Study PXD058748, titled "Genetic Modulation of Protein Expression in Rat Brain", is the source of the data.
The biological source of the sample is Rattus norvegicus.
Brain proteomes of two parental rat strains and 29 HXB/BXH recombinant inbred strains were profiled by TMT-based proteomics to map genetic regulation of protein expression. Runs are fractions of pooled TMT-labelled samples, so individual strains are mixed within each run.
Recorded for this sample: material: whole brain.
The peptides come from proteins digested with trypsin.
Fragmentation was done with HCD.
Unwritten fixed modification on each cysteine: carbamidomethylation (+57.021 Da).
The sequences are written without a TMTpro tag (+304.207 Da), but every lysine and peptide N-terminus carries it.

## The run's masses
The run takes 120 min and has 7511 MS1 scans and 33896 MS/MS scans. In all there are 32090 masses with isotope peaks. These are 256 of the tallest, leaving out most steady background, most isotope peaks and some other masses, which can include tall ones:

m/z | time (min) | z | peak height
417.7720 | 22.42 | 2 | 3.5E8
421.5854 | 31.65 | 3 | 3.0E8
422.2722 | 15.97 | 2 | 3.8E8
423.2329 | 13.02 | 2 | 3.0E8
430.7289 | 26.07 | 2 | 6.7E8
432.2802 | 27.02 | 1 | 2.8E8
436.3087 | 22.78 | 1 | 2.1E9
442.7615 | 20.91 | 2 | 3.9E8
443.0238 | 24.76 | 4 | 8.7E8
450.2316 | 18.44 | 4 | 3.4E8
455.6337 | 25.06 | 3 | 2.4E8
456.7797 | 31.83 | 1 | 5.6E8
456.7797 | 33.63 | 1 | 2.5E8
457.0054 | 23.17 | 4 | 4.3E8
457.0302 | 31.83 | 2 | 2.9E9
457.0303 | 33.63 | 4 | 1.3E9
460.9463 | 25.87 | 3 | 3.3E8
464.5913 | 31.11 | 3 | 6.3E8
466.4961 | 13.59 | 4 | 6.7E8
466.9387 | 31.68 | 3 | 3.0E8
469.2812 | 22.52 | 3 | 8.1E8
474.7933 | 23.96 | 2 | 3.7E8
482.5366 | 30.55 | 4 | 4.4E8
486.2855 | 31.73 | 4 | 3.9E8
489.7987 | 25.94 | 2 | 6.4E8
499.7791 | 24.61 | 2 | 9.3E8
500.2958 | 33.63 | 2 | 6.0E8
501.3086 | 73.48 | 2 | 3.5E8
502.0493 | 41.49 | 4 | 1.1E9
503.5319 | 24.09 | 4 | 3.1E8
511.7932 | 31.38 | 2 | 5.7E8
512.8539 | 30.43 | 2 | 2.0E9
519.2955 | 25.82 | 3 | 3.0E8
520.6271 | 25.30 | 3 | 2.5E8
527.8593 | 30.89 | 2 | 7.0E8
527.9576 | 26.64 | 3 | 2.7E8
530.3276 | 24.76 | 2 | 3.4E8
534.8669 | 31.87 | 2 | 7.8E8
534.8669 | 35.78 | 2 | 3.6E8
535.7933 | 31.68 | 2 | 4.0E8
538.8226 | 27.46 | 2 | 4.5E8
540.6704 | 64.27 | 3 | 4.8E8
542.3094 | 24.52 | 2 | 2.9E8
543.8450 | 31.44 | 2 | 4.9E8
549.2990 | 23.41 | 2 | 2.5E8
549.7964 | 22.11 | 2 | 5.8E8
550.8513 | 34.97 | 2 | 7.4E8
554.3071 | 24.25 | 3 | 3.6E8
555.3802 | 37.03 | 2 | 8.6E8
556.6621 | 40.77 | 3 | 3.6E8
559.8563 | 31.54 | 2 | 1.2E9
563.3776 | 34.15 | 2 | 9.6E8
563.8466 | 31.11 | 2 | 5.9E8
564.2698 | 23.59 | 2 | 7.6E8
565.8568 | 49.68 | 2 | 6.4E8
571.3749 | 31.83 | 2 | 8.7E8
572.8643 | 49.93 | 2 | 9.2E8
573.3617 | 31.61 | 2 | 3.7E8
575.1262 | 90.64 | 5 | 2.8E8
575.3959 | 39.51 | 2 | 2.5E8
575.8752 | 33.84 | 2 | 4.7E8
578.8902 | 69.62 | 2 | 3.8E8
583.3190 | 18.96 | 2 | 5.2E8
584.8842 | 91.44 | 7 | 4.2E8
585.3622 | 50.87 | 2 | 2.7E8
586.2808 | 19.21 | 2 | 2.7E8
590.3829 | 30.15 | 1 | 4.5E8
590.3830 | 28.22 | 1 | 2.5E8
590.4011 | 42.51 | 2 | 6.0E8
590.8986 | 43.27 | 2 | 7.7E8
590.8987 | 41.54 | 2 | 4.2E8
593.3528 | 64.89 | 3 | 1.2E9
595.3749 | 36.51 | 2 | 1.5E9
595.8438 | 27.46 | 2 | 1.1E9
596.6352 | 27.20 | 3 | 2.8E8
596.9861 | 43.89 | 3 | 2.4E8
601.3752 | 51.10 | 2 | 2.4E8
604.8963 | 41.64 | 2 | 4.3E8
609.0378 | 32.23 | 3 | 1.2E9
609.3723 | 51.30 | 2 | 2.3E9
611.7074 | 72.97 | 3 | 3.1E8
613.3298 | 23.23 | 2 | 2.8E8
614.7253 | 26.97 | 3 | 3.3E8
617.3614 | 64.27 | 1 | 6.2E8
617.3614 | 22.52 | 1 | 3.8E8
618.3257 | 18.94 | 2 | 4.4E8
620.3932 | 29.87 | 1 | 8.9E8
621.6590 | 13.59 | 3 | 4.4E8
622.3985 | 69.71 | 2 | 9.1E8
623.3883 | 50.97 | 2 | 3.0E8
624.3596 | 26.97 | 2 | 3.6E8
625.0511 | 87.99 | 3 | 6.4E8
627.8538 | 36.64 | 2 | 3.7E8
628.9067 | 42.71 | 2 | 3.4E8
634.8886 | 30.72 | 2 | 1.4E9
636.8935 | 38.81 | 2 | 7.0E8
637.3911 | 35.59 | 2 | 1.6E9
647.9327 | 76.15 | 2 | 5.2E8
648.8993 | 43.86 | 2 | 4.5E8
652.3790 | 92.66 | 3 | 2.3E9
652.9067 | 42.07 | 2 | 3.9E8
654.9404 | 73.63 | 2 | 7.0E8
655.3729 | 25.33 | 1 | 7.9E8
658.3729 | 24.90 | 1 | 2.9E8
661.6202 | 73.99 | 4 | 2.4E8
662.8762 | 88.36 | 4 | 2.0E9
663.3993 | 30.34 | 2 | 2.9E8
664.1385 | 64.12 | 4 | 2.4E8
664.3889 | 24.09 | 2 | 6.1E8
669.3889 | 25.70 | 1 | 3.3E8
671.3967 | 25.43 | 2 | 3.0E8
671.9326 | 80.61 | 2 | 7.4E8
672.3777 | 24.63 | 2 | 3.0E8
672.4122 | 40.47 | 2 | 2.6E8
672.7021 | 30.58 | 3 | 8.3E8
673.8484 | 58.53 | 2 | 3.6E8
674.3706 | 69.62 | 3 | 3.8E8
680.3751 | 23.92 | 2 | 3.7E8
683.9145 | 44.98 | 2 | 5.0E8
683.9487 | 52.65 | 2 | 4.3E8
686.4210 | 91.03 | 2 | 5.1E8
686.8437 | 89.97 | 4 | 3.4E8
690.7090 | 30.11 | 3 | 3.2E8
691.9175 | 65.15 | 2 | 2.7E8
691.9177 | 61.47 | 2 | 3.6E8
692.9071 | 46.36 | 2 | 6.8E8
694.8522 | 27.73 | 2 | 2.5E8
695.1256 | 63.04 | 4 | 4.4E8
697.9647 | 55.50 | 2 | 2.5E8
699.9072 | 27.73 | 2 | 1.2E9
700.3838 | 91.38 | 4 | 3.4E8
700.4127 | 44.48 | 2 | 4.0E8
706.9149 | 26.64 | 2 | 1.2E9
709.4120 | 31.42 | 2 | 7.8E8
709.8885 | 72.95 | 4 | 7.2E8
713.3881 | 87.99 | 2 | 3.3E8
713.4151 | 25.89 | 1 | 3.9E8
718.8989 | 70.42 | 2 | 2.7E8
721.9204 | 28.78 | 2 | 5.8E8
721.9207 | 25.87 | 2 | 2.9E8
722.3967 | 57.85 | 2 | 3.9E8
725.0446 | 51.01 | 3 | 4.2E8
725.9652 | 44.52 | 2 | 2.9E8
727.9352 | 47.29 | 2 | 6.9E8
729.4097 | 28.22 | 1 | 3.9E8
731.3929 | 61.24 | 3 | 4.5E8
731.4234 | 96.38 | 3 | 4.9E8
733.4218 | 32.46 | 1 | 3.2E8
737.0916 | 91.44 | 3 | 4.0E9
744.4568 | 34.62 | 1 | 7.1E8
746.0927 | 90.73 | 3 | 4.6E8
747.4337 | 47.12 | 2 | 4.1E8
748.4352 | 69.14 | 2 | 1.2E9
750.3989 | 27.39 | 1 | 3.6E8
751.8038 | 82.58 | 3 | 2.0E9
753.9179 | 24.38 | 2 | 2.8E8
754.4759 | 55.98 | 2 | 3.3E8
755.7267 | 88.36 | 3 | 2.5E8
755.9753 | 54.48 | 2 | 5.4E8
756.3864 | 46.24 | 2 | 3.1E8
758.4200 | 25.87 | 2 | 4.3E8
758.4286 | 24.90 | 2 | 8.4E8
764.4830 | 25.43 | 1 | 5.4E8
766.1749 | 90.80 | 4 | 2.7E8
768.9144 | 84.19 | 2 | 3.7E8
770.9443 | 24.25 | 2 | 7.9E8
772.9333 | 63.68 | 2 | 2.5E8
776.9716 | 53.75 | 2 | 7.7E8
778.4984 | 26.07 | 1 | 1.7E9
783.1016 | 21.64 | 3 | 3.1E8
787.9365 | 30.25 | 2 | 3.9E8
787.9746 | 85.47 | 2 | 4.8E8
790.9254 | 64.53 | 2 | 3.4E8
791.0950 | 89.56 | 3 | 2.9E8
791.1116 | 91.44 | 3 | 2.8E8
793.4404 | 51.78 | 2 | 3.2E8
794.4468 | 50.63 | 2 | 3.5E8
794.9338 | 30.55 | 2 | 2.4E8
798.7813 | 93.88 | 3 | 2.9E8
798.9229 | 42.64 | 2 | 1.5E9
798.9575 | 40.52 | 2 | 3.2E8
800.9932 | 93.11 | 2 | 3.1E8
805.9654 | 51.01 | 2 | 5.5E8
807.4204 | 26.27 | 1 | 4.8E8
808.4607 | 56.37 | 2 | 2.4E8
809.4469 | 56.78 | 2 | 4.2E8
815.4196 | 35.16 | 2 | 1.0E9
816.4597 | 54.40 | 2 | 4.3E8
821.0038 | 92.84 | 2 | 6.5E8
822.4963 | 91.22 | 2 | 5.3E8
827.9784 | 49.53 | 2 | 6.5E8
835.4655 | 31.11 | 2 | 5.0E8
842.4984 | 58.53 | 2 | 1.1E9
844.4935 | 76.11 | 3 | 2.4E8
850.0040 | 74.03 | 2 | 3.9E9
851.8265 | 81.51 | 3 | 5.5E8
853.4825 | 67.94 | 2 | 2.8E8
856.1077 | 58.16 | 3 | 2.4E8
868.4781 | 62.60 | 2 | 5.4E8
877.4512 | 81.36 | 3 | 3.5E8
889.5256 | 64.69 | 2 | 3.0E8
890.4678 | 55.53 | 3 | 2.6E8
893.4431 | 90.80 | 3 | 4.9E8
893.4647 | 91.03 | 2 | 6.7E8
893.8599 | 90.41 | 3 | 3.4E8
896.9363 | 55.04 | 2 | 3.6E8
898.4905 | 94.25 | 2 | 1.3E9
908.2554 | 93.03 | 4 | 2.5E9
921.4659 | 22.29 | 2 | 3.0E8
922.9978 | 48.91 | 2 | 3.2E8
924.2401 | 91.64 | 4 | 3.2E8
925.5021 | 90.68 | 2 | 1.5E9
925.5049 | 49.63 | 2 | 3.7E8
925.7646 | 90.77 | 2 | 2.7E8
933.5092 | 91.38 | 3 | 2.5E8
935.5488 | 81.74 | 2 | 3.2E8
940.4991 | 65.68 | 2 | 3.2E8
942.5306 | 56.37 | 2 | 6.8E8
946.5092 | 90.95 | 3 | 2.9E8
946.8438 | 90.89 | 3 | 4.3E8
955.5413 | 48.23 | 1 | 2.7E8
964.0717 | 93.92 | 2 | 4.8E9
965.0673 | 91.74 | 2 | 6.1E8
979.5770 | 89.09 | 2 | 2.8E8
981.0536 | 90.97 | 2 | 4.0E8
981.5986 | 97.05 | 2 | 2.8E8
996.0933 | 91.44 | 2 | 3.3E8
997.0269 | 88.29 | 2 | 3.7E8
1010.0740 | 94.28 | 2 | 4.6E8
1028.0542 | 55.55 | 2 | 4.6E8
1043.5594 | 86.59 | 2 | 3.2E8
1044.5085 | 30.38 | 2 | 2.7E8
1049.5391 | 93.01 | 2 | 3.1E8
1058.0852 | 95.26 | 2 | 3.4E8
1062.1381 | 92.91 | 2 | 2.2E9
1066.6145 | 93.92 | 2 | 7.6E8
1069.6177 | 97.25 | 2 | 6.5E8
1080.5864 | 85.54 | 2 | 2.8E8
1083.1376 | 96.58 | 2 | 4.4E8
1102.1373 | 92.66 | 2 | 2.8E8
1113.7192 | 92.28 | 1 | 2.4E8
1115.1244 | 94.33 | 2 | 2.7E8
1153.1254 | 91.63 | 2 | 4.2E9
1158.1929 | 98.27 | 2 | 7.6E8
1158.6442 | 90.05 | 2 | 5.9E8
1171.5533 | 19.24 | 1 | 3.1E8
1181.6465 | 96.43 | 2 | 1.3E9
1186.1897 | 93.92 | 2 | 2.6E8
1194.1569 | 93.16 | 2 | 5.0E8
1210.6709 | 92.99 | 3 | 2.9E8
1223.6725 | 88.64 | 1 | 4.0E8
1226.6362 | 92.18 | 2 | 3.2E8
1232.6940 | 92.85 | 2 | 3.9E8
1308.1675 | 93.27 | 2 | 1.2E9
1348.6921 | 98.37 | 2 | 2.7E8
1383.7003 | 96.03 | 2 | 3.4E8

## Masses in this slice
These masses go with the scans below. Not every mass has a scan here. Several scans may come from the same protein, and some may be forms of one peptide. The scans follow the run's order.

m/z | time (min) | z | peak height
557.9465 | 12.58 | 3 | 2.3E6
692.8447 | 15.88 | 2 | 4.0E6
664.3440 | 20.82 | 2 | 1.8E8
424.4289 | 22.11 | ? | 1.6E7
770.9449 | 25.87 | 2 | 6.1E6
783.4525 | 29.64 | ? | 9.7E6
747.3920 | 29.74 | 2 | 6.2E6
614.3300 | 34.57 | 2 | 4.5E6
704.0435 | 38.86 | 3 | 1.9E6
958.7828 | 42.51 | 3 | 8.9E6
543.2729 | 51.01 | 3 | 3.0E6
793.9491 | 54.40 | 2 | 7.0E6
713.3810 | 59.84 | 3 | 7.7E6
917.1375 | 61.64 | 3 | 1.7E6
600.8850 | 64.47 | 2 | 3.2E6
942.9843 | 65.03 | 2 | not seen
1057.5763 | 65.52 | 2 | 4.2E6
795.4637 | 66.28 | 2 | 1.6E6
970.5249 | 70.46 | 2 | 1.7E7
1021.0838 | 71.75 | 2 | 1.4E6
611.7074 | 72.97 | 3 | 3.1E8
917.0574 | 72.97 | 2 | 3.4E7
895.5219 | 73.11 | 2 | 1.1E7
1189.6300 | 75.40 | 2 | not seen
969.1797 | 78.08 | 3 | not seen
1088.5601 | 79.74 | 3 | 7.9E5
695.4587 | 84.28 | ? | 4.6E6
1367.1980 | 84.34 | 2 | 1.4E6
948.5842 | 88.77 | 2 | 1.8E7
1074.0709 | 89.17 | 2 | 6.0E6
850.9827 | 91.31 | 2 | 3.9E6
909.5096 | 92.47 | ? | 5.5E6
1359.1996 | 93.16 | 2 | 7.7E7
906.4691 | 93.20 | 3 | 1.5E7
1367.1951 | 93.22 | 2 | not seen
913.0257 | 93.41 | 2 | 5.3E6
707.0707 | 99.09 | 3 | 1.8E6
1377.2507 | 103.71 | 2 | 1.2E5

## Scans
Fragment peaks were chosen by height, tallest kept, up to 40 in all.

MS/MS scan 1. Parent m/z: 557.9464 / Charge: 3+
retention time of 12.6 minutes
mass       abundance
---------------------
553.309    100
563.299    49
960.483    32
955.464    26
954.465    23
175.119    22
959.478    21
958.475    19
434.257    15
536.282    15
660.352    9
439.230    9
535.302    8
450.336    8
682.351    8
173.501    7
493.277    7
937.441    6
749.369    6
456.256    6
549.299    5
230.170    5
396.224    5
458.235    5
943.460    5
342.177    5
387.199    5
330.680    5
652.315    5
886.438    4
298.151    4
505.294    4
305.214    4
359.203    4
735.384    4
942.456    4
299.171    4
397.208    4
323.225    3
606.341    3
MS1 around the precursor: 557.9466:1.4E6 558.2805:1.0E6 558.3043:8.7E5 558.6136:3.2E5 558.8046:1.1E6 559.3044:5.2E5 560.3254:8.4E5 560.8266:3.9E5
Possible peptides:
1) AETETSPGHAPDR (90%)
Protein: Similar to BC003277 protein (Predicted), isoform CRA_a (Tmem51, A6ITY1)
Labelled peaks: y1 at 175.119, y3 at 387.199, y4 at 458.235, y5(2+) at 298.151, y6 at 652.315, y7 at 749.369, y9 at 937.441, b2 at 505.294, b3 at 606.341, b4 at 735.384, cleaved tag at 305.214

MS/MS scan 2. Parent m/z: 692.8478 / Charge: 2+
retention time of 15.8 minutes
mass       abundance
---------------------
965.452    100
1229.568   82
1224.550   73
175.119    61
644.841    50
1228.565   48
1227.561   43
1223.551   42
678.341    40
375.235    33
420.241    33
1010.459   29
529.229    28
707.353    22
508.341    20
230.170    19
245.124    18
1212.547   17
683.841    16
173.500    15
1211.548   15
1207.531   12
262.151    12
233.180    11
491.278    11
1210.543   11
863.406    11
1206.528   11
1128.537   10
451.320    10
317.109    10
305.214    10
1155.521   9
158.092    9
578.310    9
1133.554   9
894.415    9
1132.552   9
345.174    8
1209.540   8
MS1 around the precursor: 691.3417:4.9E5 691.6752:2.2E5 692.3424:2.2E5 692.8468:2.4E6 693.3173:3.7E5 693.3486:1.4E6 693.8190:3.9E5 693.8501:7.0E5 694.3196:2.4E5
Possible peptides:
1) DASESSELSR (99%)
Protein: Rab GTPase-binding effector protein 2 (Rabep2, Q62835)
Labelled peaks: y1 at 175.119, y2 at 262.151, y3 at 375.235, y6 at 678.341, y8 at 894.415, y9 at 965.452, b1 at 420.241, b2 at 491.278, b3 at 578.310, b4 at 707.353, b7 at 1010.459, y1-NH3 at 158.092, y2-NH3 at 245.124, b6-H2O at 863.406, prec-H2O(2+) at 683.841, cleaved tag at 305.214

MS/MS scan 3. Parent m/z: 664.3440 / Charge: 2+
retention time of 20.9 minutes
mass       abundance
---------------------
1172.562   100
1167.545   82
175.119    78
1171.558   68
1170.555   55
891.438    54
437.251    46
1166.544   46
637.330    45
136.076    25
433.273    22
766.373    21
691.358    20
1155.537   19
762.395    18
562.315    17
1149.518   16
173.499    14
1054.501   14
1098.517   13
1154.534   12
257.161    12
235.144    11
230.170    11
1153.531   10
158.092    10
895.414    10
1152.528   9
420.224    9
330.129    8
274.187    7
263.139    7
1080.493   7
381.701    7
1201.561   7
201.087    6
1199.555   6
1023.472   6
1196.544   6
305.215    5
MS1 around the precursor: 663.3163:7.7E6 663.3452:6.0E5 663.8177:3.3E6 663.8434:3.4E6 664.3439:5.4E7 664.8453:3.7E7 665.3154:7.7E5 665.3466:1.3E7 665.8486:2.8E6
Possible peptides:
1) QEEAEYVR (99%)
Protein: Adapter molecule crk (Crk, Q63768)
Labelled peaks: y1 at 175.119, y2 at 274.187, y3 at 437.251, y5 at 637.330, y6 at 766.373, y7 at 895.414, b1 at 433.273, b2 at 562.315, b3 at 691.358, b4 at 762.395, b5 at 891.438, b6 at 1054.501, y1-NH3 at 158.092, y2-NH3 at 257.161, y3-NH3 at 420.224, EA internal at 201.087, YV-CO internal at 235.144, YV internal at 263.139, EEA internal at 330.129, imm Y at 136.076, cleaved tag at 305.215

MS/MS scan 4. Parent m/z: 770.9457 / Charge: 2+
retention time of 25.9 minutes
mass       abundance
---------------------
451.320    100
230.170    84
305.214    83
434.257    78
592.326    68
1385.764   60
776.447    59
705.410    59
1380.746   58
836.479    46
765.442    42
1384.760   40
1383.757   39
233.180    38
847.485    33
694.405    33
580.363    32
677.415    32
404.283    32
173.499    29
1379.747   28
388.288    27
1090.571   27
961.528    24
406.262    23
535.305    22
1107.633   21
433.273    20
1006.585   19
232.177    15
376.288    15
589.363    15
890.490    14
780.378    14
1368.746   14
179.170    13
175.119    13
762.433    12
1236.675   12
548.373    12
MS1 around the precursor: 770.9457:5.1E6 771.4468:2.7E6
Possible peptides:
1) ETGIAANEK (99%)
Protein: N(6)-adenosine-methyltransferase non-catalytic subunit METTL14 (Mettl14, A6HVI9)
Labelled peaks: y1 at 451.320, y2 at 580.363, y3 at 694.405, y4 at 765.442, y5 at 836.479, y7 at 1006.585, y8 at 1107.633, b1 at 434.257, b2 at 535.305, b3 at 592.326, b4 at 705.410, b5 at 776.447, b6 at 847.485, b7 at 961.528, b8 at 1090.571, a1 at 406.262, a4 at 677.415, prec-NH3(2+) at 762.433, cleaved tag at 305.214

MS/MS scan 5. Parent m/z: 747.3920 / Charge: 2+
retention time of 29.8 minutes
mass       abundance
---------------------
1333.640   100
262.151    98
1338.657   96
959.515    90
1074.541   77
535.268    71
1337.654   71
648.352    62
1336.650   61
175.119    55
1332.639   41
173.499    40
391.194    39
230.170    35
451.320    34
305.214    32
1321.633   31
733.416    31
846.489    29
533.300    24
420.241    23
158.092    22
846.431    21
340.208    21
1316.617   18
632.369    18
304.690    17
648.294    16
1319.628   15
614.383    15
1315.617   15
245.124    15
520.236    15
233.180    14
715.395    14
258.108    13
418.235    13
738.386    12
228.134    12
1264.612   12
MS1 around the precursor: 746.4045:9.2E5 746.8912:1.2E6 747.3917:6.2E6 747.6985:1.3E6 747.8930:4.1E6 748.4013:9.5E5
Possible peptides:
1) DDIVVQEESR (99%)
Protein: NEDD4-binding protein 1 (N4bp1, D3ZT79)
Labelled peaks: y1 at 175.119, y2 at 262.151, y3 at 391.194, y4 at 520.236, y5 at 648.294, y7 at 846.431, y8 at 959.515, y9 at 1074.541, b1 at 420.241, b2 at 535.268, b3 at 648.352, b5 at 846.489, y1-NH3 at 158.092, y2-NH3 at 245.124, prec-H2O(2+) at 738.386, VQ internal at 228.134, QE internal at 258.108, cleaved tag at 305.214

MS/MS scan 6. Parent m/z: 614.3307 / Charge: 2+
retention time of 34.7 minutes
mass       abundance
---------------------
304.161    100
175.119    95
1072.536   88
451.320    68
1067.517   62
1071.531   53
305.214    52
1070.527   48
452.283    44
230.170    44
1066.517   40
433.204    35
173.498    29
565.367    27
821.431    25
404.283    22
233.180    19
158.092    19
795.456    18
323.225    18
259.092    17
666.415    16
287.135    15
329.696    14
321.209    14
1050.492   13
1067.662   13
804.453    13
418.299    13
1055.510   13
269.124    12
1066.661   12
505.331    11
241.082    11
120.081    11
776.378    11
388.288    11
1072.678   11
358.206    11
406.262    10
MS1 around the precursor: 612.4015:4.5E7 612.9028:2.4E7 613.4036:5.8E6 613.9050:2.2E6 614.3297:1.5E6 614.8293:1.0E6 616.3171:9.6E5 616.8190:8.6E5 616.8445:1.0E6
Possible peptides:
1) FITEEER (99%)
Protein: Aspartate--tRNA ligase, mitochondrial (Dars2, Q3KRD0)
Labelled peaks: y1 at 175.119, y2 at 304.161, y3 at 433.204, y6 at 776.378, b1 at 452.283, b2 at 565.367, b3 at 666.415, b4 at 795.456, y1-NH3 at 158.092, y2-NH3 at 287.135, imm F at 120.081, cleaved tag at 305.214

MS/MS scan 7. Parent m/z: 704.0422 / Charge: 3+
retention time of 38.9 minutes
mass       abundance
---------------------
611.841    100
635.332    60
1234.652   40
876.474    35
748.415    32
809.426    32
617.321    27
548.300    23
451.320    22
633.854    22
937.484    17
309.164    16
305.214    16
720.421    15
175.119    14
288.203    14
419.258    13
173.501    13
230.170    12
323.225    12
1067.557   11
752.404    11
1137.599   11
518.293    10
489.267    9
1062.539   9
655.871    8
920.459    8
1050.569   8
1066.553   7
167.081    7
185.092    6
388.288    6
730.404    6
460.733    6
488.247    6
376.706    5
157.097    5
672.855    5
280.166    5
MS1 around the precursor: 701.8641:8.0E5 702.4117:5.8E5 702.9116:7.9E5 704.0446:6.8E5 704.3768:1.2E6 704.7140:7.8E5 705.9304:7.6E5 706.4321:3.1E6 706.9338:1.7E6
Possible peptides:
1) NESLQPSLQGPHTELR (99%)
Protein: Kelch-like protein 22 (Klhl22, D3ZZC3)
Labelled peaks: y1 at 175.119, y2 at 288.203, y4 at 518.293, y6 at 752.404, y6(2+) at 376.706, y7 at 809.426, y8 at 937.484, y9 at 1050.569, y10 at 1137.599, y11 at 1234.652, b1 at 419.258, b2 at 548.300, b3 at 635.332, b4 at 748.415, b5 at 876.474, y8-NH3 at 920.459, y8-NH3(2+) at 460.733, y12-H2O(2+) at 672.855, b3-H2O at 617.321, b4-H2O at 730.404, a4 at 720.421, PS-CO internal at 157.097, PS-H2O internal at 167.081, PS internal at 185.092, cleaved tag at 305.214

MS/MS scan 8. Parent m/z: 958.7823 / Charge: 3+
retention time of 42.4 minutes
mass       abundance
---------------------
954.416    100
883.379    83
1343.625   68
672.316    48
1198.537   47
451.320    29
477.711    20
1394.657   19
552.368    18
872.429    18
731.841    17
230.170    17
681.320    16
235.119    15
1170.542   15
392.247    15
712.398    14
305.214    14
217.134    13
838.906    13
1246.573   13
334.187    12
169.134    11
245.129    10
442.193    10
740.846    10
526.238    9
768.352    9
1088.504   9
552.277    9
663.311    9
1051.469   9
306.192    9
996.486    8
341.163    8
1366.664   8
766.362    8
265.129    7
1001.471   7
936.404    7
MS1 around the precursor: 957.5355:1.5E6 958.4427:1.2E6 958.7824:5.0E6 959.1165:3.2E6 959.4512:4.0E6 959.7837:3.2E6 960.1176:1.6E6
Possible peptides:
1) SCESDAPFPVHPGTSECCTK (99%)
Protein: Vitamin D-binding protein (Gc, P04276)
Labelled peaks: y1 at 451.320, y2 at 552.368, y3 at 712.398, y4 at 872.429, y5 at 1001.471, y6 at 1088.504, y8 at 1246.573, y9 at 1343.625, y9(2+) at 672.316, y10(2+) at 740.846, y12(2+) at 838.906, y15(2+) at 996.486, b1 at 392.247, b2 at 552.277, b3 at 681.320, b4 at 768.352, b5 at 883.379, b6 at 954.416, b7 at 1051.469, b8 at 1198.537, b10 at 1394.657, b11(2+) at 766.362, y10-H2O(2+) at 731.841, b3-H2O at 663.311, b6-H2O at 936.404, a8 at 1170.542, a10 at 1366.664, PF-CO internal at 217.134, HP internal at 235.119, PF internal at 245.129, PVH internal at 334.187, cleaved tag at 305.214

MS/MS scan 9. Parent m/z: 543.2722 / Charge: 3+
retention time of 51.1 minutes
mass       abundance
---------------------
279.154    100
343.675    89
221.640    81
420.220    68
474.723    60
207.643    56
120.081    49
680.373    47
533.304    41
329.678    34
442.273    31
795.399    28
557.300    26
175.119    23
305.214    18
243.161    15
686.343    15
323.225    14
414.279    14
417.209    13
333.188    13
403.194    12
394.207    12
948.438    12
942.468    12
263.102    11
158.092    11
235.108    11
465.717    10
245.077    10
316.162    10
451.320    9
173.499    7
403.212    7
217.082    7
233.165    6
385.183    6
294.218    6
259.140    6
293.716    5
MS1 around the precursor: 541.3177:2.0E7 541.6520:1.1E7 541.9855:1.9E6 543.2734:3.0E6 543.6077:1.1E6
Possible peptides:
1) HDEFDFISGTR (99%)
Protein: 3'-phosphoadenosine 5'-phosphosulfate synthase 2 (Papss2, F7FL77)
Labelled peaks: y1 at 175.119, y3 at 333.188, y4 at 420.220, y5 at 533.304, y6 at 680.373, y7 at 795.399, y8 at 942.468, b1 at 442.273, b1(2+) at 221.640, b2 at 557.300, b2(2+) at 279.154, b3 at 686.343, b3(2+) at 343.675, b4(2+) at 417.209, b5 at 948.438, b5(2+) at 474.723, y1-NH3 at 158.092, y2-NH3 at 259.140, y3-NH3 at 316.162, y4-NH3 at 403.194, b5-H2O(2+) at 465.717, a1 at 414.279, DE-CO internal at 217.082, FD-CO internal at 235.108, DE internal at 245.077, FD internal at 263.102, imm F at 120.081, cleaved tag at 305.214

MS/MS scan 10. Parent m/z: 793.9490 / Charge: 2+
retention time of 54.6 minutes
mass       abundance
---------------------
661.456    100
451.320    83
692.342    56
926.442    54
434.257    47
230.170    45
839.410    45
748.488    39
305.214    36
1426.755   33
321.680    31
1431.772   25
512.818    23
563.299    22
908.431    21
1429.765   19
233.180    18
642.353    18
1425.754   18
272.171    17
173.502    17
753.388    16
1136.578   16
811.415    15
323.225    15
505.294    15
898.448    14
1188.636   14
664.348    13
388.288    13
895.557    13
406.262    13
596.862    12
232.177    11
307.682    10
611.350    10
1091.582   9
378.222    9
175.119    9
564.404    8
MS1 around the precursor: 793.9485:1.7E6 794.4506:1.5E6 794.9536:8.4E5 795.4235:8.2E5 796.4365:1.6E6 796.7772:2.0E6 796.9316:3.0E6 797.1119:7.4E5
Possible peptides:
1) EEEFSPLK (99%)
Protein: UDP-N-acetylhexosamine pyrophosphorylase-like protein 1 (Uap1l1, B5DEH4)
Labelled peaks: y1 at 451.320, y2 at 564.404, y3 at 661.456, y4 at 748.488, y5 at 895.557, b1 at 434.257, b2 at 563.299, b3 at 692.342, b4 at 839.410, b5 at 926.442, b7 at 1136.578, b5-H2O at 908.431, a1 at 406.262, a3 at 664.348, a4 at 811.415, a5 at 898.448, cleaved tag at 305.214

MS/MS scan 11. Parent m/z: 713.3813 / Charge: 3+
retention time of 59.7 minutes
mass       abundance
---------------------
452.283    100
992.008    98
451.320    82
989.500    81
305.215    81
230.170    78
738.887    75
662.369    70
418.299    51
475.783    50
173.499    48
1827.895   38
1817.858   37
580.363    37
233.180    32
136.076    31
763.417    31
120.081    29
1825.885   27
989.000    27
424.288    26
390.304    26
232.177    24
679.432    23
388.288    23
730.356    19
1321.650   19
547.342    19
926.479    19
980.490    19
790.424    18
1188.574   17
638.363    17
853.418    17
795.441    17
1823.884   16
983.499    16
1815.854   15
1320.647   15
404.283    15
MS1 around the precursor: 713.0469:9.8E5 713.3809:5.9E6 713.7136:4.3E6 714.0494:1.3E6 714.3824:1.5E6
Possible peptides:
1) LEDTYFDRDVEK (99%)
Protein: Hydroxymethylglutaryl-CoA synthase, cytoplasmic (Hmgcs1, P17425)
Labelled peaks: y1 at 451.320, y2 at 580.363, y3 at 679.432, y5(2+) at 475.783, y9(2+) at 738.887, b1 at 418.299, b2 at 547.342, b3 at 662.369, b4 at 763.417, b5 at 926.479, b7 at 1188.574, b9(2+) at 730.356, a1 at 390.304, imm F at 120.081, imm Y at 136.076, cleaved tag at 305.215

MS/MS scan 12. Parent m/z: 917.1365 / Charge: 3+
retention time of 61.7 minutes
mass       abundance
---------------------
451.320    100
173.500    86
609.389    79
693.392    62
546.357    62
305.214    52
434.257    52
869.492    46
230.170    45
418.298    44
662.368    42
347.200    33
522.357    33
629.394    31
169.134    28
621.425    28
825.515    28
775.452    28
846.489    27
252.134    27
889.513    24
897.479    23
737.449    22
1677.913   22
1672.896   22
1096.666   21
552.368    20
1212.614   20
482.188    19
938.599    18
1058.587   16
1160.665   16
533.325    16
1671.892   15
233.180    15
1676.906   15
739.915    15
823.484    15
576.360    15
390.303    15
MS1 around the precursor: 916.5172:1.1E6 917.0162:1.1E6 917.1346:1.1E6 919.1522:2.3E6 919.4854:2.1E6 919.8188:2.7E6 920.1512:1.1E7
Possible peptides:
1) LQM(ox)PVLGM(ox)TPADDFCQGTK (98%)
Protein: Dihydropyrimidinase-related protein 4 (Dpysl4, Q62951)
Labelled peaks: y1 at 451.320, y2 at 552.368, y3 at 609.389, y4 at 737.449, y5 at 897.479, b1 at 418.298, b2 at 546.357, b3 at 693.392, b5 at 889.513, b3-CH4SO at 629.394, b5-CH4SO at 825.515, b6-CH4SO at 938.599, a1 at 390.303, cleaved tag at 305.214
Probable co-eluting peptide: EVEIAYSDVAK (2+), giving y2 at 522.357, b2 at 533.325, y3 at 621.425, b3 at 662.368, b4 at 775.452, y5 at 823.484, b5 at 846.489

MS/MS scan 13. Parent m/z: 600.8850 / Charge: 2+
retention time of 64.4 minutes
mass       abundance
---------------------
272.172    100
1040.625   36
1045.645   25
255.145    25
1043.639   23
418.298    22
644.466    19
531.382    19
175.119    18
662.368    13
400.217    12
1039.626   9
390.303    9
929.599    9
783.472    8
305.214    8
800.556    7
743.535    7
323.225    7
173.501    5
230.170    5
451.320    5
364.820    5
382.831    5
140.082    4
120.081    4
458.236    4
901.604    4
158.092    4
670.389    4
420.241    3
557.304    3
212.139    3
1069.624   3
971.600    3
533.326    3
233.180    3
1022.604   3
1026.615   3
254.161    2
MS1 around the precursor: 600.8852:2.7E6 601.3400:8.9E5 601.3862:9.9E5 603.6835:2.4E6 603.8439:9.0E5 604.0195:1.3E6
Possible peptides:
1) ILLVGEPR (99%)
Protein: Mitochondrial Rho GTPase (Rhot1, A1L1L6)
Labelled peaks: y1 at 175.119, y2 at 272.172, y4 at 458.236, y5 at 557.304, y6 at 670.389, y7 at 783.472, b1 at 418.298, b2 at 531.382, b3 at 644.466, b4 at 743.535, b5 at 800.556, b6 at 929.599, y1-NH3 at 158.092, y2-H2O at 254.161, y2-NH3 at 255.145, a1 at 390.303, a6 at 901.604, cleaved tag at 305.214

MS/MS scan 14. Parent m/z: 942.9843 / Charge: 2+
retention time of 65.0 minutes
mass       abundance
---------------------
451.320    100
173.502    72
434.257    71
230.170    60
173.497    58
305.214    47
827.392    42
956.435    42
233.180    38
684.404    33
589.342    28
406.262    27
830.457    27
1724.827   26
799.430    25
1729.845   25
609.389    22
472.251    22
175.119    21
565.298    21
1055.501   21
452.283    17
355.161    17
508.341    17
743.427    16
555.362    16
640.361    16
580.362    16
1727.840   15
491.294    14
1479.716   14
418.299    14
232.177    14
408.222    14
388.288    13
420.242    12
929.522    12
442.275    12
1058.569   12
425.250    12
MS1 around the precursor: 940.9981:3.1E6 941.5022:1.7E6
Possible peptides:
1) EMFDEVSYEK (99%)
Protein: Endoplasmic reticulum aminopeptidase 1 (Erap1, Q9JJ22)
Labelled peaks: y1 at 451.320, y2 at 580.362, y3 at 743.427, y4 at 830.457, y5 at 929.522, y6 at 1058.569, b1 at 434.257, b2 at 565.298, b4 at 827.392, b5 at 956.435, b6 at 1055.501, a1 at 406.262, cleaved tag at 305.214
Probable co-eluting peptide: TSFSVGSDDELGPIR (2+), giving y1 at 175.119, y4 at 442.275, y5 at 555.362, b3 at 640.361, y6 at 684.404, y7 at 799.430

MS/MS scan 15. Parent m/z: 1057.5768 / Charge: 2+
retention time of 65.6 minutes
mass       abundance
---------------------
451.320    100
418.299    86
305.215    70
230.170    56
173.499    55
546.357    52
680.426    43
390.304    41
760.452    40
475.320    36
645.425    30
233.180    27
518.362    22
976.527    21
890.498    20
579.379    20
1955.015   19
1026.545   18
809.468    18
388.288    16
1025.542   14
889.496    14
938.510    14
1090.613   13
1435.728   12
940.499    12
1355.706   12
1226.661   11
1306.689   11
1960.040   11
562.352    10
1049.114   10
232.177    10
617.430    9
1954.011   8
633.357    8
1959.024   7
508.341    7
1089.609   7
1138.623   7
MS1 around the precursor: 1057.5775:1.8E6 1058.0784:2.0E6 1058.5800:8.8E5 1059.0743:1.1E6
Possible peptides:
1) LGAVDESLSEETQK (99%)
Protein: ERO1-like protein alpha (Ero1a, Q8R4A1)
Labelled peaks: y1 at 451.320, y2 at 579.379, y3 at 680.426, y4 at 809.468, y5 at 938.510, y6 at 1025.542, y7 at 1138.623, b1 at 418.299, b2 at 475.320, b3 at 546.357, b4 at 645.425, b5 at 760.452, b6 at 889.496, b7 at 976.527, b8 at 1089.609, y2-NH3 at 562.352, a1 at 390.304, a3 at 518.362, a4 at 617.430, cleaved tag at 305.215, y6 isotope at 1026.545

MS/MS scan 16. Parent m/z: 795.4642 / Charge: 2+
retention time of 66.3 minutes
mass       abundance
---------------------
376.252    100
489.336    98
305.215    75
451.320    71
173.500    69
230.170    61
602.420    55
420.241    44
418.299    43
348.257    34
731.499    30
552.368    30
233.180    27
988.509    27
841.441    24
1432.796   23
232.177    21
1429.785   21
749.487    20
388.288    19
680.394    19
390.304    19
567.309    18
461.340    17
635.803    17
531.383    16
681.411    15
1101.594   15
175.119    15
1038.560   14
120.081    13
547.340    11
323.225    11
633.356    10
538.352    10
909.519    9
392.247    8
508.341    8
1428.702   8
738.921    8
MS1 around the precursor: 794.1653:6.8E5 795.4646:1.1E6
Possible peptides:
1) AIIFCETK (99%)
Protein: RNA helicase (Ddx50, D3ZG48)
Labelled peaks: y1 at 451.320, y2 at 552.368, y3 at 681.411, y4 at 841.441, y5 at 988.509, y6 at 1101.594, b1 at 376.252, b2 at 489.336, b3 at 602.420, b4 at 749.487, b5 at 909.519, b6 at 1038.560, a1 at 348.257, a2 at 461.340, imm F at 120.081, cleaved tag at 305.215

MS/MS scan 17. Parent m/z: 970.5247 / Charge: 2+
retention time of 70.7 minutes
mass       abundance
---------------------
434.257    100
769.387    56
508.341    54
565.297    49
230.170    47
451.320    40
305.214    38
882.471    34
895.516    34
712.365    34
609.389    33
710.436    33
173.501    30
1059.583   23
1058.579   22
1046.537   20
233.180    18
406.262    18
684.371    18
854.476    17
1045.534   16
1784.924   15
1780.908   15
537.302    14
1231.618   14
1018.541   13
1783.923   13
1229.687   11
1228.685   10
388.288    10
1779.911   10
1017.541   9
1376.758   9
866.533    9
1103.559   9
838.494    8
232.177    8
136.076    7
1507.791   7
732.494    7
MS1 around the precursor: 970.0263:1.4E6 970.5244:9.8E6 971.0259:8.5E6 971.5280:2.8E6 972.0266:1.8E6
Possible peptides:
1) EMFGLYGQTTGK (99%)
Protein: Small COPII coat GTPase SAR1B (Sar1b, Q5HZY2)
Labelled peaks: y1 at 451.320, y2 at 508.341, y3 at 609.389, y4 at 710.436, y5 at 838.494, y6 at 895.516, y7 at 1058.579, y9 at 1228.685, b1 at 434.257, b2 at 565.297, b3 at 712.365, b4 at 769.387, b5 at 882.471, b6 at 1045.534, a1 at 406.262, a2 at 537.302, a3 at 684.371, a5 at 854.476, a6 at 1017.541, imm Y at 136.076, cleaved tag at 305.214, b6 isotope at 1046.537, y7 isotope at 1059.583, y9 isotope at 1229.687

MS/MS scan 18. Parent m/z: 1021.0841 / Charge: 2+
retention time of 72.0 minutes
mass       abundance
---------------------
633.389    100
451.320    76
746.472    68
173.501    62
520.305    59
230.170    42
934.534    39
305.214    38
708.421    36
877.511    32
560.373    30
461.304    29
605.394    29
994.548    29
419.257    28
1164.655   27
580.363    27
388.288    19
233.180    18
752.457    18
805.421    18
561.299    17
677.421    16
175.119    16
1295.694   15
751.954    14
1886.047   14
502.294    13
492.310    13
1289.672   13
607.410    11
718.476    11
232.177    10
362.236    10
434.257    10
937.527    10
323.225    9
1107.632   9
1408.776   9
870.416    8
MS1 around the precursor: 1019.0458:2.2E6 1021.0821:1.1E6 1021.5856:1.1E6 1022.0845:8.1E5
Possible peptides:
1) NTLIMGLGTQGAEK (99%)
Protein: E3 ubiquitin-protein ligase MIB1 (Mib1, D3ZUV2)
Labelled peaks: y1 at 451.320, y2 at 580.363, y4 at 708.421, y6 at 937.527, y7 at 994.548, y8 at 1107.632, y9 at 1164.655, y10 at 1295.694, y11 at 1408.776, b1 at 419.257, b2 at 520.305, b3 at 633.389, b4 at 746.472, b5 at 877.511, b6 at 934.534, b2-H2O at 502.294, a2 at 492.310, a3 at 605.394, a4 at 718.476, cleaved tag at 305.214

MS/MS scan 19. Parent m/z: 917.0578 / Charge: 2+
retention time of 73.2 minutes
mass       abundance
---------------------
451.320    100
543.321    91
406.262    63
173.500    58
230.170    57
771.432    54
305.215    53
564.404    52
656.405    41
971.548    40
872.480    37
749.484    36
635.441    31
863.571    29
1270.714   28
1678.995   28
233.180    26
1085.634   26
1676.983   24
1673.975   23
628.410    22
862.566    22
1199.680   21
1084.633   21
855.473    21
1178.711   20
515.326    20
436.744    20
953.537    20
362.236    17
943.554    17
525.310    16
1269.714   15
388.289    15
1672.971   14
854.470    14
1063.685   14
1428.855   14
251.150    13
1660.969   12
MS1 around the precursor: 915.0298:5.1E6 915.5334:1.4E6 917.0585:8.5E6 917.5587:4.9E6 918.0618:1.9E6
Possible peptides:
1) THIDTVINALK (99%)
Protein: AP-2 complex subunit alpha (Ap2a1, A0A8I6A4J2)
Labelled peaks: y1 at 451.320, y2 at 564.404, y3 at 635.441, y4 at 749.484, y5 at 862.566, b1 at 406.262, b2 at 543.321, b3 at 656.405, b4 at 771.432, b5 at 872.480, b5(2+) at 436.744, b6 at 971.548, b7 at 1084.633, b9 at 1269.714, b2-H2O at 525.310, b5-H2O at 854.470, b6-H2O at 953.537, a2 at 515.326, a3 at 628.410, a6 at 943.554, HI internal at 251.150, cleaved tag at 305.215, b7 isotope at 1085.634

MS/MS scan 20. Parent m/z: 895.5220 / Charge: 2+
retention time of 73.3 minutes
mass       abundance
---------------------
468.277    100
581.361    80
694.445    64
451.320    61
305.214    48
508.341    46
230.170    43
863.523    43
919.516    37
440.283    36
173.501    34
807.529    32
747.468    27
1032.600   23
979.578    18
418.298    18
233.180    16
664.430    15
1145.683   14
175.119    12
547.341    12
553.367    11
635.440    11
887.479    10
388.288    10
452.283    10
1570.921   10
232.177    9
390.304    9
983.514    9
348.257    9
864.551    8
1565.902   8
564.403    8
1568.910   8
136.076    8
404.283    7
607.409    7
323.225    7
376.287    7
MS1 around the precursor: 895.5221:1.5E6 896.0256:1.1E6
Possible peptides:
1) YIIIGDM(ox)GVGK (99%)
Protein: Ras-related protein Rab-14 (Rab14, P61107)
Labelled peaks: y1 at 451.320, y2 at 508.341, y3 at 607.409, y4 at 664.430, y7 at 983.514, b1 at 468.277, b2 at 581.361, b3 at 694.445, b4 at 807.529, b5 at 864.551, b6 at 979.578, y5-CH4SO at 747.468, y7-CH4SO at 919.516, y8-CH4SO at 1032.600, y9-CH4SO at 1145.683, a1 at 440.283, a2 at 553.367, prec-CH4SO(2+) at 863.523, imm Y at 136.076, cleaved tag at 305.214

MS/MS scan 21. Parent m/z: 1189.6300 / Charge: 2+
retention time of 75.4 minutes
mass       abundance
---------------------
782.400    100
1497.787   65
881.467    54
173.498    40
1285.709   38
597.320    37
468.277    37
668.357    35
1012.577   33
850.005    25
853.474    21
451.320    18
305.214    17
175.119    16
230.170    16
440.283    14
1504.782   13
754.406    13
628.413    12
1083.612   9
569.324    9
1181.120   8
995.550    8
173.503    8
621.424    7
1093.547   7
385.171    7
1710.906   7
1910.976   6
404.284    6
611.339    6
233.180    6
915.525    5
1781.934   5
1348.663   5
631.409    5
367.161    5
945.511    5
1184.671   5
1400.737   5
Possible peptides:
1) YEANVPDTTAPGTELLQVR (99%)
Protein: Protocadherin Fat 2 (Fat2, O88277)
Labelled peaks: y1 at 175.119, y5 at 628.413, y8 at 915.525, y9 at 1012.577, y10 at 1083.612, y11 at 1184.671, y12 at 1285.709, y13 at 1400.737, y14 at 1497.787, y16 at 1710.906, y17 at 1781.934, y18 at 1910.976, b1 at 468.277, b2 at 597.320, b3 at 668.357, b4 at 782.400, b5 at 881.467, b7 at 1093.547, y9-NH3 at 995.550, b10-H2O at 1348.663, a1 at 440.283, a2 at 569.324, a4 at 754.406, a5 at 853.474, prec-NH3(2+) at 1181.120, PGTE internal at 385.171, PGTELL internal at 611.339, cleaved tag at 305.214

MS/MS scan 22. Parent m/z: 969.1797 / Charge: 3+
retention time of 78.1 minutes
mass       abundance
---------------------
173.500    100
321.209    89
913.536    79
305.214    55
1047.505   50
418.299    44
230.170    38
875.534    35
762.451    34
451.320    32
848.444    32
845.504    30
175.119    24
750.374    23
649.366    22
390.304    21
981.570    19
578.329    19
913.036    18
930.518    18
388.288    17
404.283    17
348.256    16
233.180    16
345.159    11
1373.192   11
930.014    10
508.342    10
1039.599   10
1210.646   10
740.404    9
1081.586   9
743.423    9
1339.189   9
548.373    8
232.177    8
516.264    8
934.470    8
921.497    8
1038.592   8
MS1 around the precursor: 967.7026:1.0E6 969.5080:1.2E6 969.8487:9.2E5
Possible peptides:
1) LCALLYGDSEKPAESGGSVTSR (99%)
Protein: Glutamate decarboxylase 2 (Gad2, Q05683)
Labelled peaks: y1 at 175.119, y8 at 750.374, y11 at 1047.505, y12(2+) at 740.404, y14(2+) at 848.444, y16(2+) at 934.470, b1 at 418.299, b2 at 578.329, b3 at 649.366, b4 at 762.451, b5 at 875.534, b6 at 1038.592, b8 at 1210.646, b11(2+) at 930.014, b11-NH3(2+) at 921.497, a1 at 390.304, CAL internal at 345.159, cleaved tag at 305.214, b11(2+) isotope at 930.518, b6 isotope at 1039.599

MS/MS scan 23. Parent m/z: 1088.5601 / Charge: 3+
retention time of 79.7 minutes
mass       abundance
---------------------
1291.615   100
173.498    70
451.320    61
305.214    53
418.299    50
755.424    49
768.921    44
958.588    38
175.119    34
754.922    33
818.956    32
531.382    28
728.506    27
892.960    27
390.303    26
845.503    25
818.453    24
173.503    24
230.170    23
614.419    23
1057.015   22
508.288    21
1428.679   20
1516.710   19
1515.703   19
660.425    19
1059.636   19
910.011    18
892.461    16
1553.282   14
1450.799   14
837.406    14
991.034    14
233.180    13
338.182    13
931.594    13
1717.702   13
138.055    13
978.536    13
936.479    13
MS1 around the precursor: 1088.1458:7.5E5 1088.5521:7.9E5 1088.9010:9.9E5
Possible peptides:
1) LLEQGITGPEGHVLSHPEEVEAEAVYR (90%)
Protein: Dihydropyrimidinase-related protein 4 (Dpysl4, Q62951)
Labelled peaks: y1 at 175.119, y2 at 338.182, y4 at 508.288, y7 at 837.406, y8 at 936.479, y11 at 1291.615, y12 at 1428.679, y13 at 1515.703, b1 at 418.299, b2 at 531.382, b3 at 660.425, b5 at 845.503, b6 at 958.588, b7 at 1059.636, b12(2+) at 768.921, b13(2+) at 818.453, b16-NH3(2+) at 978.536, a1 at 390.303, cleaved tag at 305.214, b13(2+) isotope at 818.956, y13 isotope at 1516.710

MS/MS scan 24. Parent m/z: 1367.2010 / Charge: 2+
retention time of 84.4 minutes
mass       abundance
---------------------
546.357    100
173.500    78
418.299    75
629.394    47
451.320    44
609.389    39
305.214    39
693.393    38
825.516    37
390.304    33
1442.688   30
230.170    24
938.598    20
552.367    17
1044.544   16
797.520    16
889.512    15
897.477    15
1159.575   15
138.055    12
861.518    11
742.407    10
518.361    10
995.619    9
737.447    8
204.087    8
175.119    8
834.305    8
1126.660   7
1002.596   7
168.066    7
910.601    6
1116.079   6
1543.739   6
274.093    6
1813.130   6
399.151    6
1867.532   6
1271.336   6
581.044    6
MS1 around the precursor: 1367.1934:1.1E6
Relative to scan 12, the neutral mass is about 16.00 Da lighter. Recurring here: that scan's b2, b3, b5, y1, y2, y3, y4 and y5.
Possible peptides:
1) LQM(ox)PVLGMTPADDFCQGTK (99%)
Protein: Dihydropyrimidinase-related protein 4 (Dpysl4, Q62951)
Labelled peaks: y1 at 451.320, y2 at 552.367, y3 at 609.389, y4 at 737.447, y5 at 897.477, y6 at 1044.544, y7 at 1159.575, y10 at 1442.688, y11 at 1543.739, b1 at 418.299, b2 at 546.357, b3 at 693.393, b5 at 889.512, b6 at 1002.596, b3-CH4SO at 629.394, b5-CH4SO at 825.516, b6-CH4SO at 938.598, b7-CH4SO at 995.619, b8-CH4SO at 1126.660, a1 at 390.304, a2 at 518.361, a5 at 861.518, PADD internal at 399.151, cleaved tag at 305.214

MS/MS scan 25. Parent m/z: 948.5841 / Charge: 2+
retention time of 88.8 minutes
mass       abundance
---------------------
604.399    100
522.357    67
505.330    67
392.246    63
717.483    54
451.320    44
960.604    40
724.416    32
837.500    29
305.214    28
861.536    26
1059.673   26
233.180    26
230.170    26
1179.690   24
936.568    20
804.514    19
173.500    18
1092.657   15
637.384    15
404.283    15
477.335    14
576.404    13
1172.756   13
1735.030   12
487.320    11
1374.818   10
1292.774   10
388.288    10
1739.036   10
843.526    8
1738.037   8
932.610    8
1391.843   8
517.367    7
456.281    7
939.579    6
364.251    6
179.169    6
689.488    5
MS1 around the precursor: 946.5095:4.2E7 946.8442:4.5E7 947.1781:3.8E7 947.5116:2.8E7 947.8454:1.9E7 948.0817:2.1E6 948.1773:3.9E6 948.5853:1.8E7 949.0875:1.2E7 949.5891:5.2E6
Possible peptides:
1) SIVISGVVLSDAK (99%)
Protein: Galectin-5 (Lgals5, P47967)
Labelled peaks: y1 at 451.320, y2 at 522.357, y3 at 637.384, y4 at 724.416, y5 at 837.500, y6 at 936.568, y8 at 1092.657, y9 at 1179.690, y10 at 1292.774, y11 at 1391.843, b1 at 392.246, b2 at 505.330, b3 at 604.399, b4 at 717.483, b5 at 804.514, b6 at 861.536, b7 at 960.604, b8 at 1059.673, b9 at 1172.756, b11 at 1374.818, b2-H2O at 487.320, b6-H2O at 843.526, a1 at 364.251, a2 at 477.335, a3 at 576.404, a4 at 689.488, a7 at 932.610, prec-H2O(2+) at 939.579, cleaved tag at 305.214

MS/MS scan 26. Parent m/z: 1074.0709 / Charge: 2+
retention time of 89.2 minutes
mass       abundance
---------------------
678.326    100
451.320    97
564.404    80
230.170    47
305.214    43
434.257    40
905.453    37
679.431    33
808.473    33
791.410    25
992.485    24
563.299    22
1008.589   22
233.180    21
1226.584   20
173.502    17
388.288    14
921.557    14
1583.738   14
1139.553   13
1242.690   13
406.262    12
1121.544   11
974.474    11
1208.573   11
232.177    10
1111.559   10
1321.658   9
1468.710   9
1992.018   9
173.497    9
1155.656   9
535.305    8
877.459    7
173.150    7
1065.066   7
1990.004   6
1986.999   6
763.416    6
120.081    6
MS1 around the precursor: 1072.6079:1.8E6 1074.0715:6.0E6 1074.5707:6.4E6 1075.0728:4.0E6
Possible peptides:
1) EEDLNSFSIEDLK (99%)
Protein: Leukotriene A-4 hydrolase (Lta4h, P30349)
Labelled peaks: y1 at 451.320, y2 at 564.404, y3 at 679.431, y4 at 808.473, y5 at 921.557, y6 at 1008.589, y7 at 1155.656, y8 at 1242.690, b1 at 434.257, b2 at 563.299, b3 at 678.326, b4 at 791.410, b5 at 905.453, b6 at 992.485, b7 at 1139.553, b8 at 1226.584, b10 at 1468.710, b11 at 1583.738, b6-H2O at 974.474, b7-H2O at 1121.544, b8-H2O at 1208.573, b9-H2O at 1321.658, a1 at 406.262, a2 at 535.305, a4 at 763.416, a5 at 877.459, a7 at 1111.559, prec-H2O(2+) at 1065.066, imm F at 120.081, cleaved tag at 305.214

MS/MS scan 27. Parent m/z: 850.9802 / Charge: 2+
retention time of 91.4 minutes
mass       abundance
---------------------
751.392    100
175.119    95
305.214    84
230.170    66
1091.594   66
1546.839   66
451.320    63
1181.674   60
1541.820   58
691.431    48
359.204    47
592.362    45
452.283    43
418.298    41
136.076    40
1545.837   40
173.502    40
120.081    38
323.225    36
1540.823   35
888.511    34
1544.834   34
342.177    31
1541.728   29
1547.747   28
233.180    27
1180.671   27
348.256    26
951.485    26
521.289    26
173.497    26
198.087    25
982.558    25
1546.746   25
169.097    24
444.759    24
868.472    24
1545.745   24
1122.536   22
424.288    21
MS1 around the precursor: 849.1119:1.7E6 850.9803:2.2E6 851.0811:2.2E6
Possible peptides:
1) TDFSILYVVPSR (90%)
Protein: Tomoregulin-1 (Tmeff1, Q9QYV1)
Labelled peaks: y1 at 175.119, y3 at 359.204, y10 at 1180.671, b2 at 521.289, b5 at 868.472, y3-NH3 at 342.177, imm F at 120.081, imm Y at 136.076, cleaved tag at 305.214

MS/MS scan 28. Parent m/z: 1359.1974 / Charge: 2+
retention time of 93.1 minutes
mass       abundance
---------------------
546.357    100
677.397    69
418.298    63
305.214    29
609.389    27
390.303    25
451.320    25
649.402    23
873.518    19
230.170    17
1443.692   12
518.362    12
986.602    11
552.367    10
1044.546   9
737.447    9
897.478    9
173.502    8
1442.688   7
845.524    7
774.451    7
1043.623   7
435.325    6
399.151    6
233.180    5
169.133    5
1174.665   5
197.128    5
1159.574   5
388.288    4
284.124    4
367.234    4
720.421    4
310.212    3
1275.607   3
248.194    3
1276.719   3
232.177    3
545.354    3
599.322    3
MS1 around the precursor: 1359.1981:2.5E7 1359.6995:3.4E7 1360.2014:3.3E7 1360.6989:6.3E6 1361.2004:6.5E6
Against scan 24, this peptide measures about 16.01 Da lighter. The peaks in common include that scan's y1, y2, y3, y4, y5, y6, y7 and y10. Moved by the same mass: scan 24's b3 to 677.397, b5 to 873.518, b6 to 986.602.
Possible peptides:
1) LQMPVLGMTPADDFCQGTK (99%)
Protein: Dihydropyrimidinase-related protein 4 (Dpysl4, Q62951)
Labelled peaks: y1 at 451.320, y2 at 552.367, y3 at 609.389, y4 at 737.447, y5 at 897.478, y6 at 1044.546, y7 at 1159.574, y10 at 1442.688, b1 at 418.298, b2 at 546.357, b3 at 677.397, b4 at 774.451, b5 at 873.518, b6 at 986.602, b7 at 1043.623, b8 at 1174.665, y4-NH3 at 720.421, a1 at 390.303, a2 at 518.362, a3 at 649.402, a5 at 845.524, PV-CO internal at 169.133, PV internal at 197.128, PAD internal at 284.124, PVL internal at 310.212, PVLG internal at 367.234, PADD internal at 399.151, PVLGMT internal at 599.322, cleaved tag at 305.214, y10 isotope at 1443.692

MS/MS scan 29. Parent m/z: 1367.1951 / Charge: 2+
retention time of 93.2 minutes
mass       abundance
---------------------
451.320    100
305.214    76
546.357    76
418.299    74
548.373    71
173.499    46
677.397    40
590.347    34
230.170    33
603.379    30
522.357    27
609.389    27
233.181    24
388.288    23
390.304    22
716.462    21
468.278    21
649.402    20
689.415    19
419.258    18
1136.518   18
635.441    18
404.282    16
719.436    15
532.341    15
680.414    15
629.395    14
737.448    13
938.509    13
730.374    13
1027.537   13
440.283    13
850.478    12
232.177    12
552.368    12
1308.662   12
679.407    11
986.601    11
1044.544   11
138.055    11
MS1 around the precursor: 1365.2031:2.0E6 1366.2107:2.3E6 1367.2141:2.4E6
Same precursor as scan 24, but 9 min later. A modification may sit on another residue here, which would move the fragments between the two sites. Recurring here: scan 24's b1, b2, y1, y2, y3, y4 and y6.
Possible peptides:
1) LQMPVLGM(ox)TPADDFCQGTK (99%)
Protein: Dihydropyrimidinase-related protein 4 (Dpysl4, Q62951)
Labelled peaks: y1 at 451.320, y2 at 552.368, y3 at 609.389, y4 at 737.448, y6 at 1044.544, b1 at 418.299, b2 at 546.357, b3 at 677.397, b6 at 986.601, y4-H2O at 719.436, a1 at 390.304, a3 at 649.402, cleaved tag at 305.214

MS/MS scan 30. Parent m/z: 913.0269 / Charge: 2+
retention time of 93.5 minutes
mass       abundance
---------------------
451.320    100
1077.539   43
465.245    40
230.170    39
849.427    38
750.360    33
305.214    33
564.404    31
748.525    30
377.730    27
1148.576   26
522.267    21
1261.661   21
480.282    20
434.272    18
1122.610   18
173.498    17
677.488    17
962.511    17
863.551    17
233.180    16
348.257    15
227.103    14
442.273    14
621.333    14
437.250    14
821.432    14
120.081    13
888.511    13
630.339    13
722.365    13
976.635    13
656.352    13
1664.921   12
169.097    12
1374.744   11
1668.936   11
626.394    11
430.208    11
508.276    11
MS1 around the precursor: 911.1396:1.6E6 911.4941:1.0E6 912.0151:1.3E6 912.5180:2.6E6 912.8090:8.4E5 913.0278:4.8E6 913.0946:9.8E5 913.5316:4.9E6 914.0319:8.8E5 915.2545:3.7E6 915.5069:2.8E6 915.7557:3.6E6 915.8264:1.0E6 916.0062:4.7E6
Possible peptides:
1) CGPMVLDALIK (90%)
Protein: Succinate dehydrogenase [ubiquinone] iron-sulfur subunit, mitochondrial (Sdhb, P21913)
Labelled peaks: y1 at 451.320, y2 at 564.404, y3 at 677.488, y4 at 748.525, y5 at 863.551, y6 at 976.635, b1 at 465.245, b2 at 522.267, b4 at 750.360, b5 at 849.427, b6 at 962.511, b7 at 1077.539, b8 at 1148.576, b9 at 1261.661, b10 at 1374.744, a1 at 437.250, a4 at 722.365, a5 at 821.432, cleaved tag at 305.214

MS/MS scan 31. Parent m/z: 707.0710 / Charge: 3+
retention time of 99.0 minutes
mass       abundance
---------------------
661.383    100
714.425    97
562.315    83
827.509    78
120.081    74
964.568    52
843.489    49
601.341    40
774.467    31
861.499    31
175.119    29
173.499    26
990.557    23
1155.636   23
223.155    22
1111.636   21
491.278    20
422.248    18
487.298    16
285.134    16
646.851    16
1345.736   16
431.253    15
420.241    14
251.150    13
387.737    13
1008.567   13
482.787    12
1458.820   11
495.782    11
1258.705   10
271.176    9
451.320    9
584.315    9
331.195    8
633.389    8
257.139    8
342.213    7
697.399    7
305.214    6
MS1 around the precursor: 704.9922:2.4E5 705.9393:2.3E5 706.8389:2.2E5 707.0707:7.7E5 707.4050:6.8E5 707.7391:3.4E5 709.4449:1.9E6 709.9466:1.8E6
Possible peptides:
1) DAAVLSFFHILNGAALR (99%)
Protein: Leucine-rich PPR motif-containing protein, mitochondrial (Lrpprc, Q5SGE0)
Labelled peaks: y1 at 175.119, y5 at 487.298, y6 at 601.341, y7 at 714.425, y8 at 827.509, y9 at 964.568, y9(2+) at 482.787, y10 at 1111.636, y11 at 1258.705, y12 at 1345.736, y13 at 1458.820, b1 at 420.241, b2 at 491.278, b3 at 562.315, b4 at 661.383, b5 at 774.467, b6 at 861.499, b7 at 1008.567, b8 at 1155.636, b9(2+) at 646.851, y2-NH3 at 271.176, y3-NH3 at 342.213, y6-NH3 at 584.315, y7-NH3 at 697.399, b6-H2O at 843.489, b7-H2O at 990.557, a4 at 633.389, HI-CO internal at 223.155, HI internal at 251.150, FH-CO internal at 257.139, FH internal at 285.134, imm F at 120.081, cleaved tag at 305.214

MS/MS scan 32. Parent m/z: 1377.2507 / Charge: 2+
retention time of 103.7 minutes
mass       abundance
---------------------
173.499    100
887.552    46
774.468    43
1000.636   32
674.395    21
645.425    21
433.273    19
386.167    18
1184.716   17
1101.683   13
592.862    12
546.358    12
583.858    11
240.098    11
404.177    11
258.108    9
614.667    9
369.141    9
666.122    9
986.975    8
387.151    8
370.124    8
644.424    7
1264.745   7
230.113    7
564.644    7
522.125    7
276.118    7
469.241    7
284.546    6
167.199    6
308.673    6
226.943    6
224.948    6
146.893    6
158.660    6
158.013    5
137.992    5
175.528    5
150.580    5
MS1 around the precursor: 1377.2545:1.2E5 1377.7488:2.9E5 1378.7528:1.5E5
Possible peptides:
1) QIVEILTTYASAVGIGTTQVQQE (90%)
Protein: MICOS complex subunit MIC60 (Immt, A0A8I6A9C1)
Labelled peaks: y2 at 276.118, y3 at 404.177, b1 at 433.273, b2 at 546.358, b3 at 645.425, b4 at 774.468, b5 at 887.552, b6 at 1000.636, b7 at 1101.683, y2-H2O at 258.108, y3-H2O at 386.167, y3-NH3 at 387.151, b8-H2O at 1184.716, TQ internal at 230.113

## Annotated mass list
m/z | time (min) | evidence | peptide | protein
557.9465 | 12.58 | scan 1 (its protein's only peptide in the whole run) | AETETSPGHAPDR | Tmem51 (rests on one peptide)
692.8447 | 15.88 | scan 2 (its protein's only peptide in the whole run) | DASESSELSR | Rabep2 (rests on one peptide)
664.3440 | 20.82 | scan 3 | QEEAEYVR | Crk
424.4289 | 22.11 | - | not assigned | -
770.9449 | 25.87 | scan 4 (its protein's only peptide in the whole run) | ETGIAANEK | Mettl14 (rests on one peptide)
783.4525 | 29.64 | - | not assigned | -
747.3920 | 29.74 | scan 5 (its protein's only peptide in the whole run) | DDIVVQEESR | N4bp1 (rests on one peptide)
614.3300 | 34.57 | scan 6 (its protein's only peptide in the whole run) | FITEEER | Dars2 (rests on one peptide)
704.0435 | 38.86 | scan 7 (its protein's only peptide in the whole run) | NESLQPSLQGPHTELR | Klhl22 (rests on one peptide)
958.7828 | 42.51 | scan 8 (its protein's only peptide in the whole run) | SCESDAPFPVHPGTSECCTK | Gc (rests on one peptide)
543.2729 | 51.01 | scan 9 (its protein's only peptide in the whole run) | HDEFDFISGTR | Papss2 (rests on one peptide)
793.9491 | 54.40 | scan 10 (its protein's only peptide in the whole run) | EEEFSPLK | Uap1l1 (rests on one peptide)
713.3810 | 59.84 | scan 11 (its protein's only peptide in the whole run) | LEDTYFDRDVEK | Hmgcs1 (rests on one peptide)
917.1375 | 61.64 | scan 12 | LQM(ox)PVLGM(ox)TPADDFCQGTK | Dpysl4
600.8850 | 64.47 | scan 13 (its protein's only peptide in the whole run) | ILLVGEPR | Rhot1 (rests on one peptide)
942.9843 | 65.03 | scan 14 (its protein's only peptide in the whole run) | EMFDEVSYEK | Erap1 (rests on one peptide)
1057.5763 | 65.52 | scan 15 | LGAVDESLSEETQK | Ero1a
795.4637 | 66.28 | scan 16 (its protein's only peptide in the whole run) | AIIFCETK | Ddx50 (rests on one peptide)
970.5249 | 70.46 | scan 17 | EMFGLYGQTTGK | Sar1b
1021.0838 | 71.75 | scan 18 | NTLIMGLGTQGAEK | Mib1
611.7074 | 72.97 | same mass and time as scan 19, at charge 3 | THIDTVINALK | Ap2a1
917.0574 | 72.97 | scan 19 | THIDTVINALK | Ap2a1
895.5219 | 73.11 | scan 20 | YIIIGDM(ox)GVGK | Rab14
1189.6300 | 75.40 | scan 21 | YEANVPDTTAPGTELLQVR | Fat2
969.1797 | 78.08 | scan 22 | LCALLYGDSEKPAESGGSVTSR | Gad2
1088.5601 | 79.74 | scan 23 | LLEQGITGPEGHVLSHPEEVEAEAVYR | Dpysl4
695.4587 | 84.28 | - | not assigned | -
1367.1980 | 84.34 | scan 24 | LQM(ox)PVLGMTPADDFCQGTK | Dpysl4
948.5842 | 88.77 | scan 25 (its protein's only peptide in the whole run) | SIVISGVVLSDAK | Lgals5 (rests on one peptide)
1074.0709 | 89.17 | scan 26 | EEDLNSFSIEDLK | Lta4h
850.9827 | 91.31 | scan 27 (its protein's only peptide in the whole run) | TDFSILYVVPSR | Tmeff1 (rests on one peptide)
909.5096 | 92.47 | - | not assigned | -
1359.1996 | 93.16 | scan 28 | LQMPVLGMTPADDFCQGTK | Dpysl4
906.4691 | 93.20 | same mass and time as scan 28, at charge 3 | LQMPVLGMTPADDFCQGTK | Dpysl4
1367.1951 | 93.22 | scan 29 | LQMPVLGM(ox)TPADDFCQGTK | Dpysl4
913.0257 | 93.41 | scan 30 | CGPMVLDALIK | Sdhb
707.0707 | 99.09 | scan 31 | DAAVLSFFHILNGAALR | Lrpprc
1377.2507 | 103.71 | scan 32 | QIVEILTTYASAVGIGTTQVQQE | Immt

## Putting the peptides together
- Scans 12, 23, 24, 28 and 29: 2 peptides of Dihydropyrimidinase-related protein 4 (Dpysl4, Q62951). These scans cover residues 68-86 and 204-230 of its 564 residues.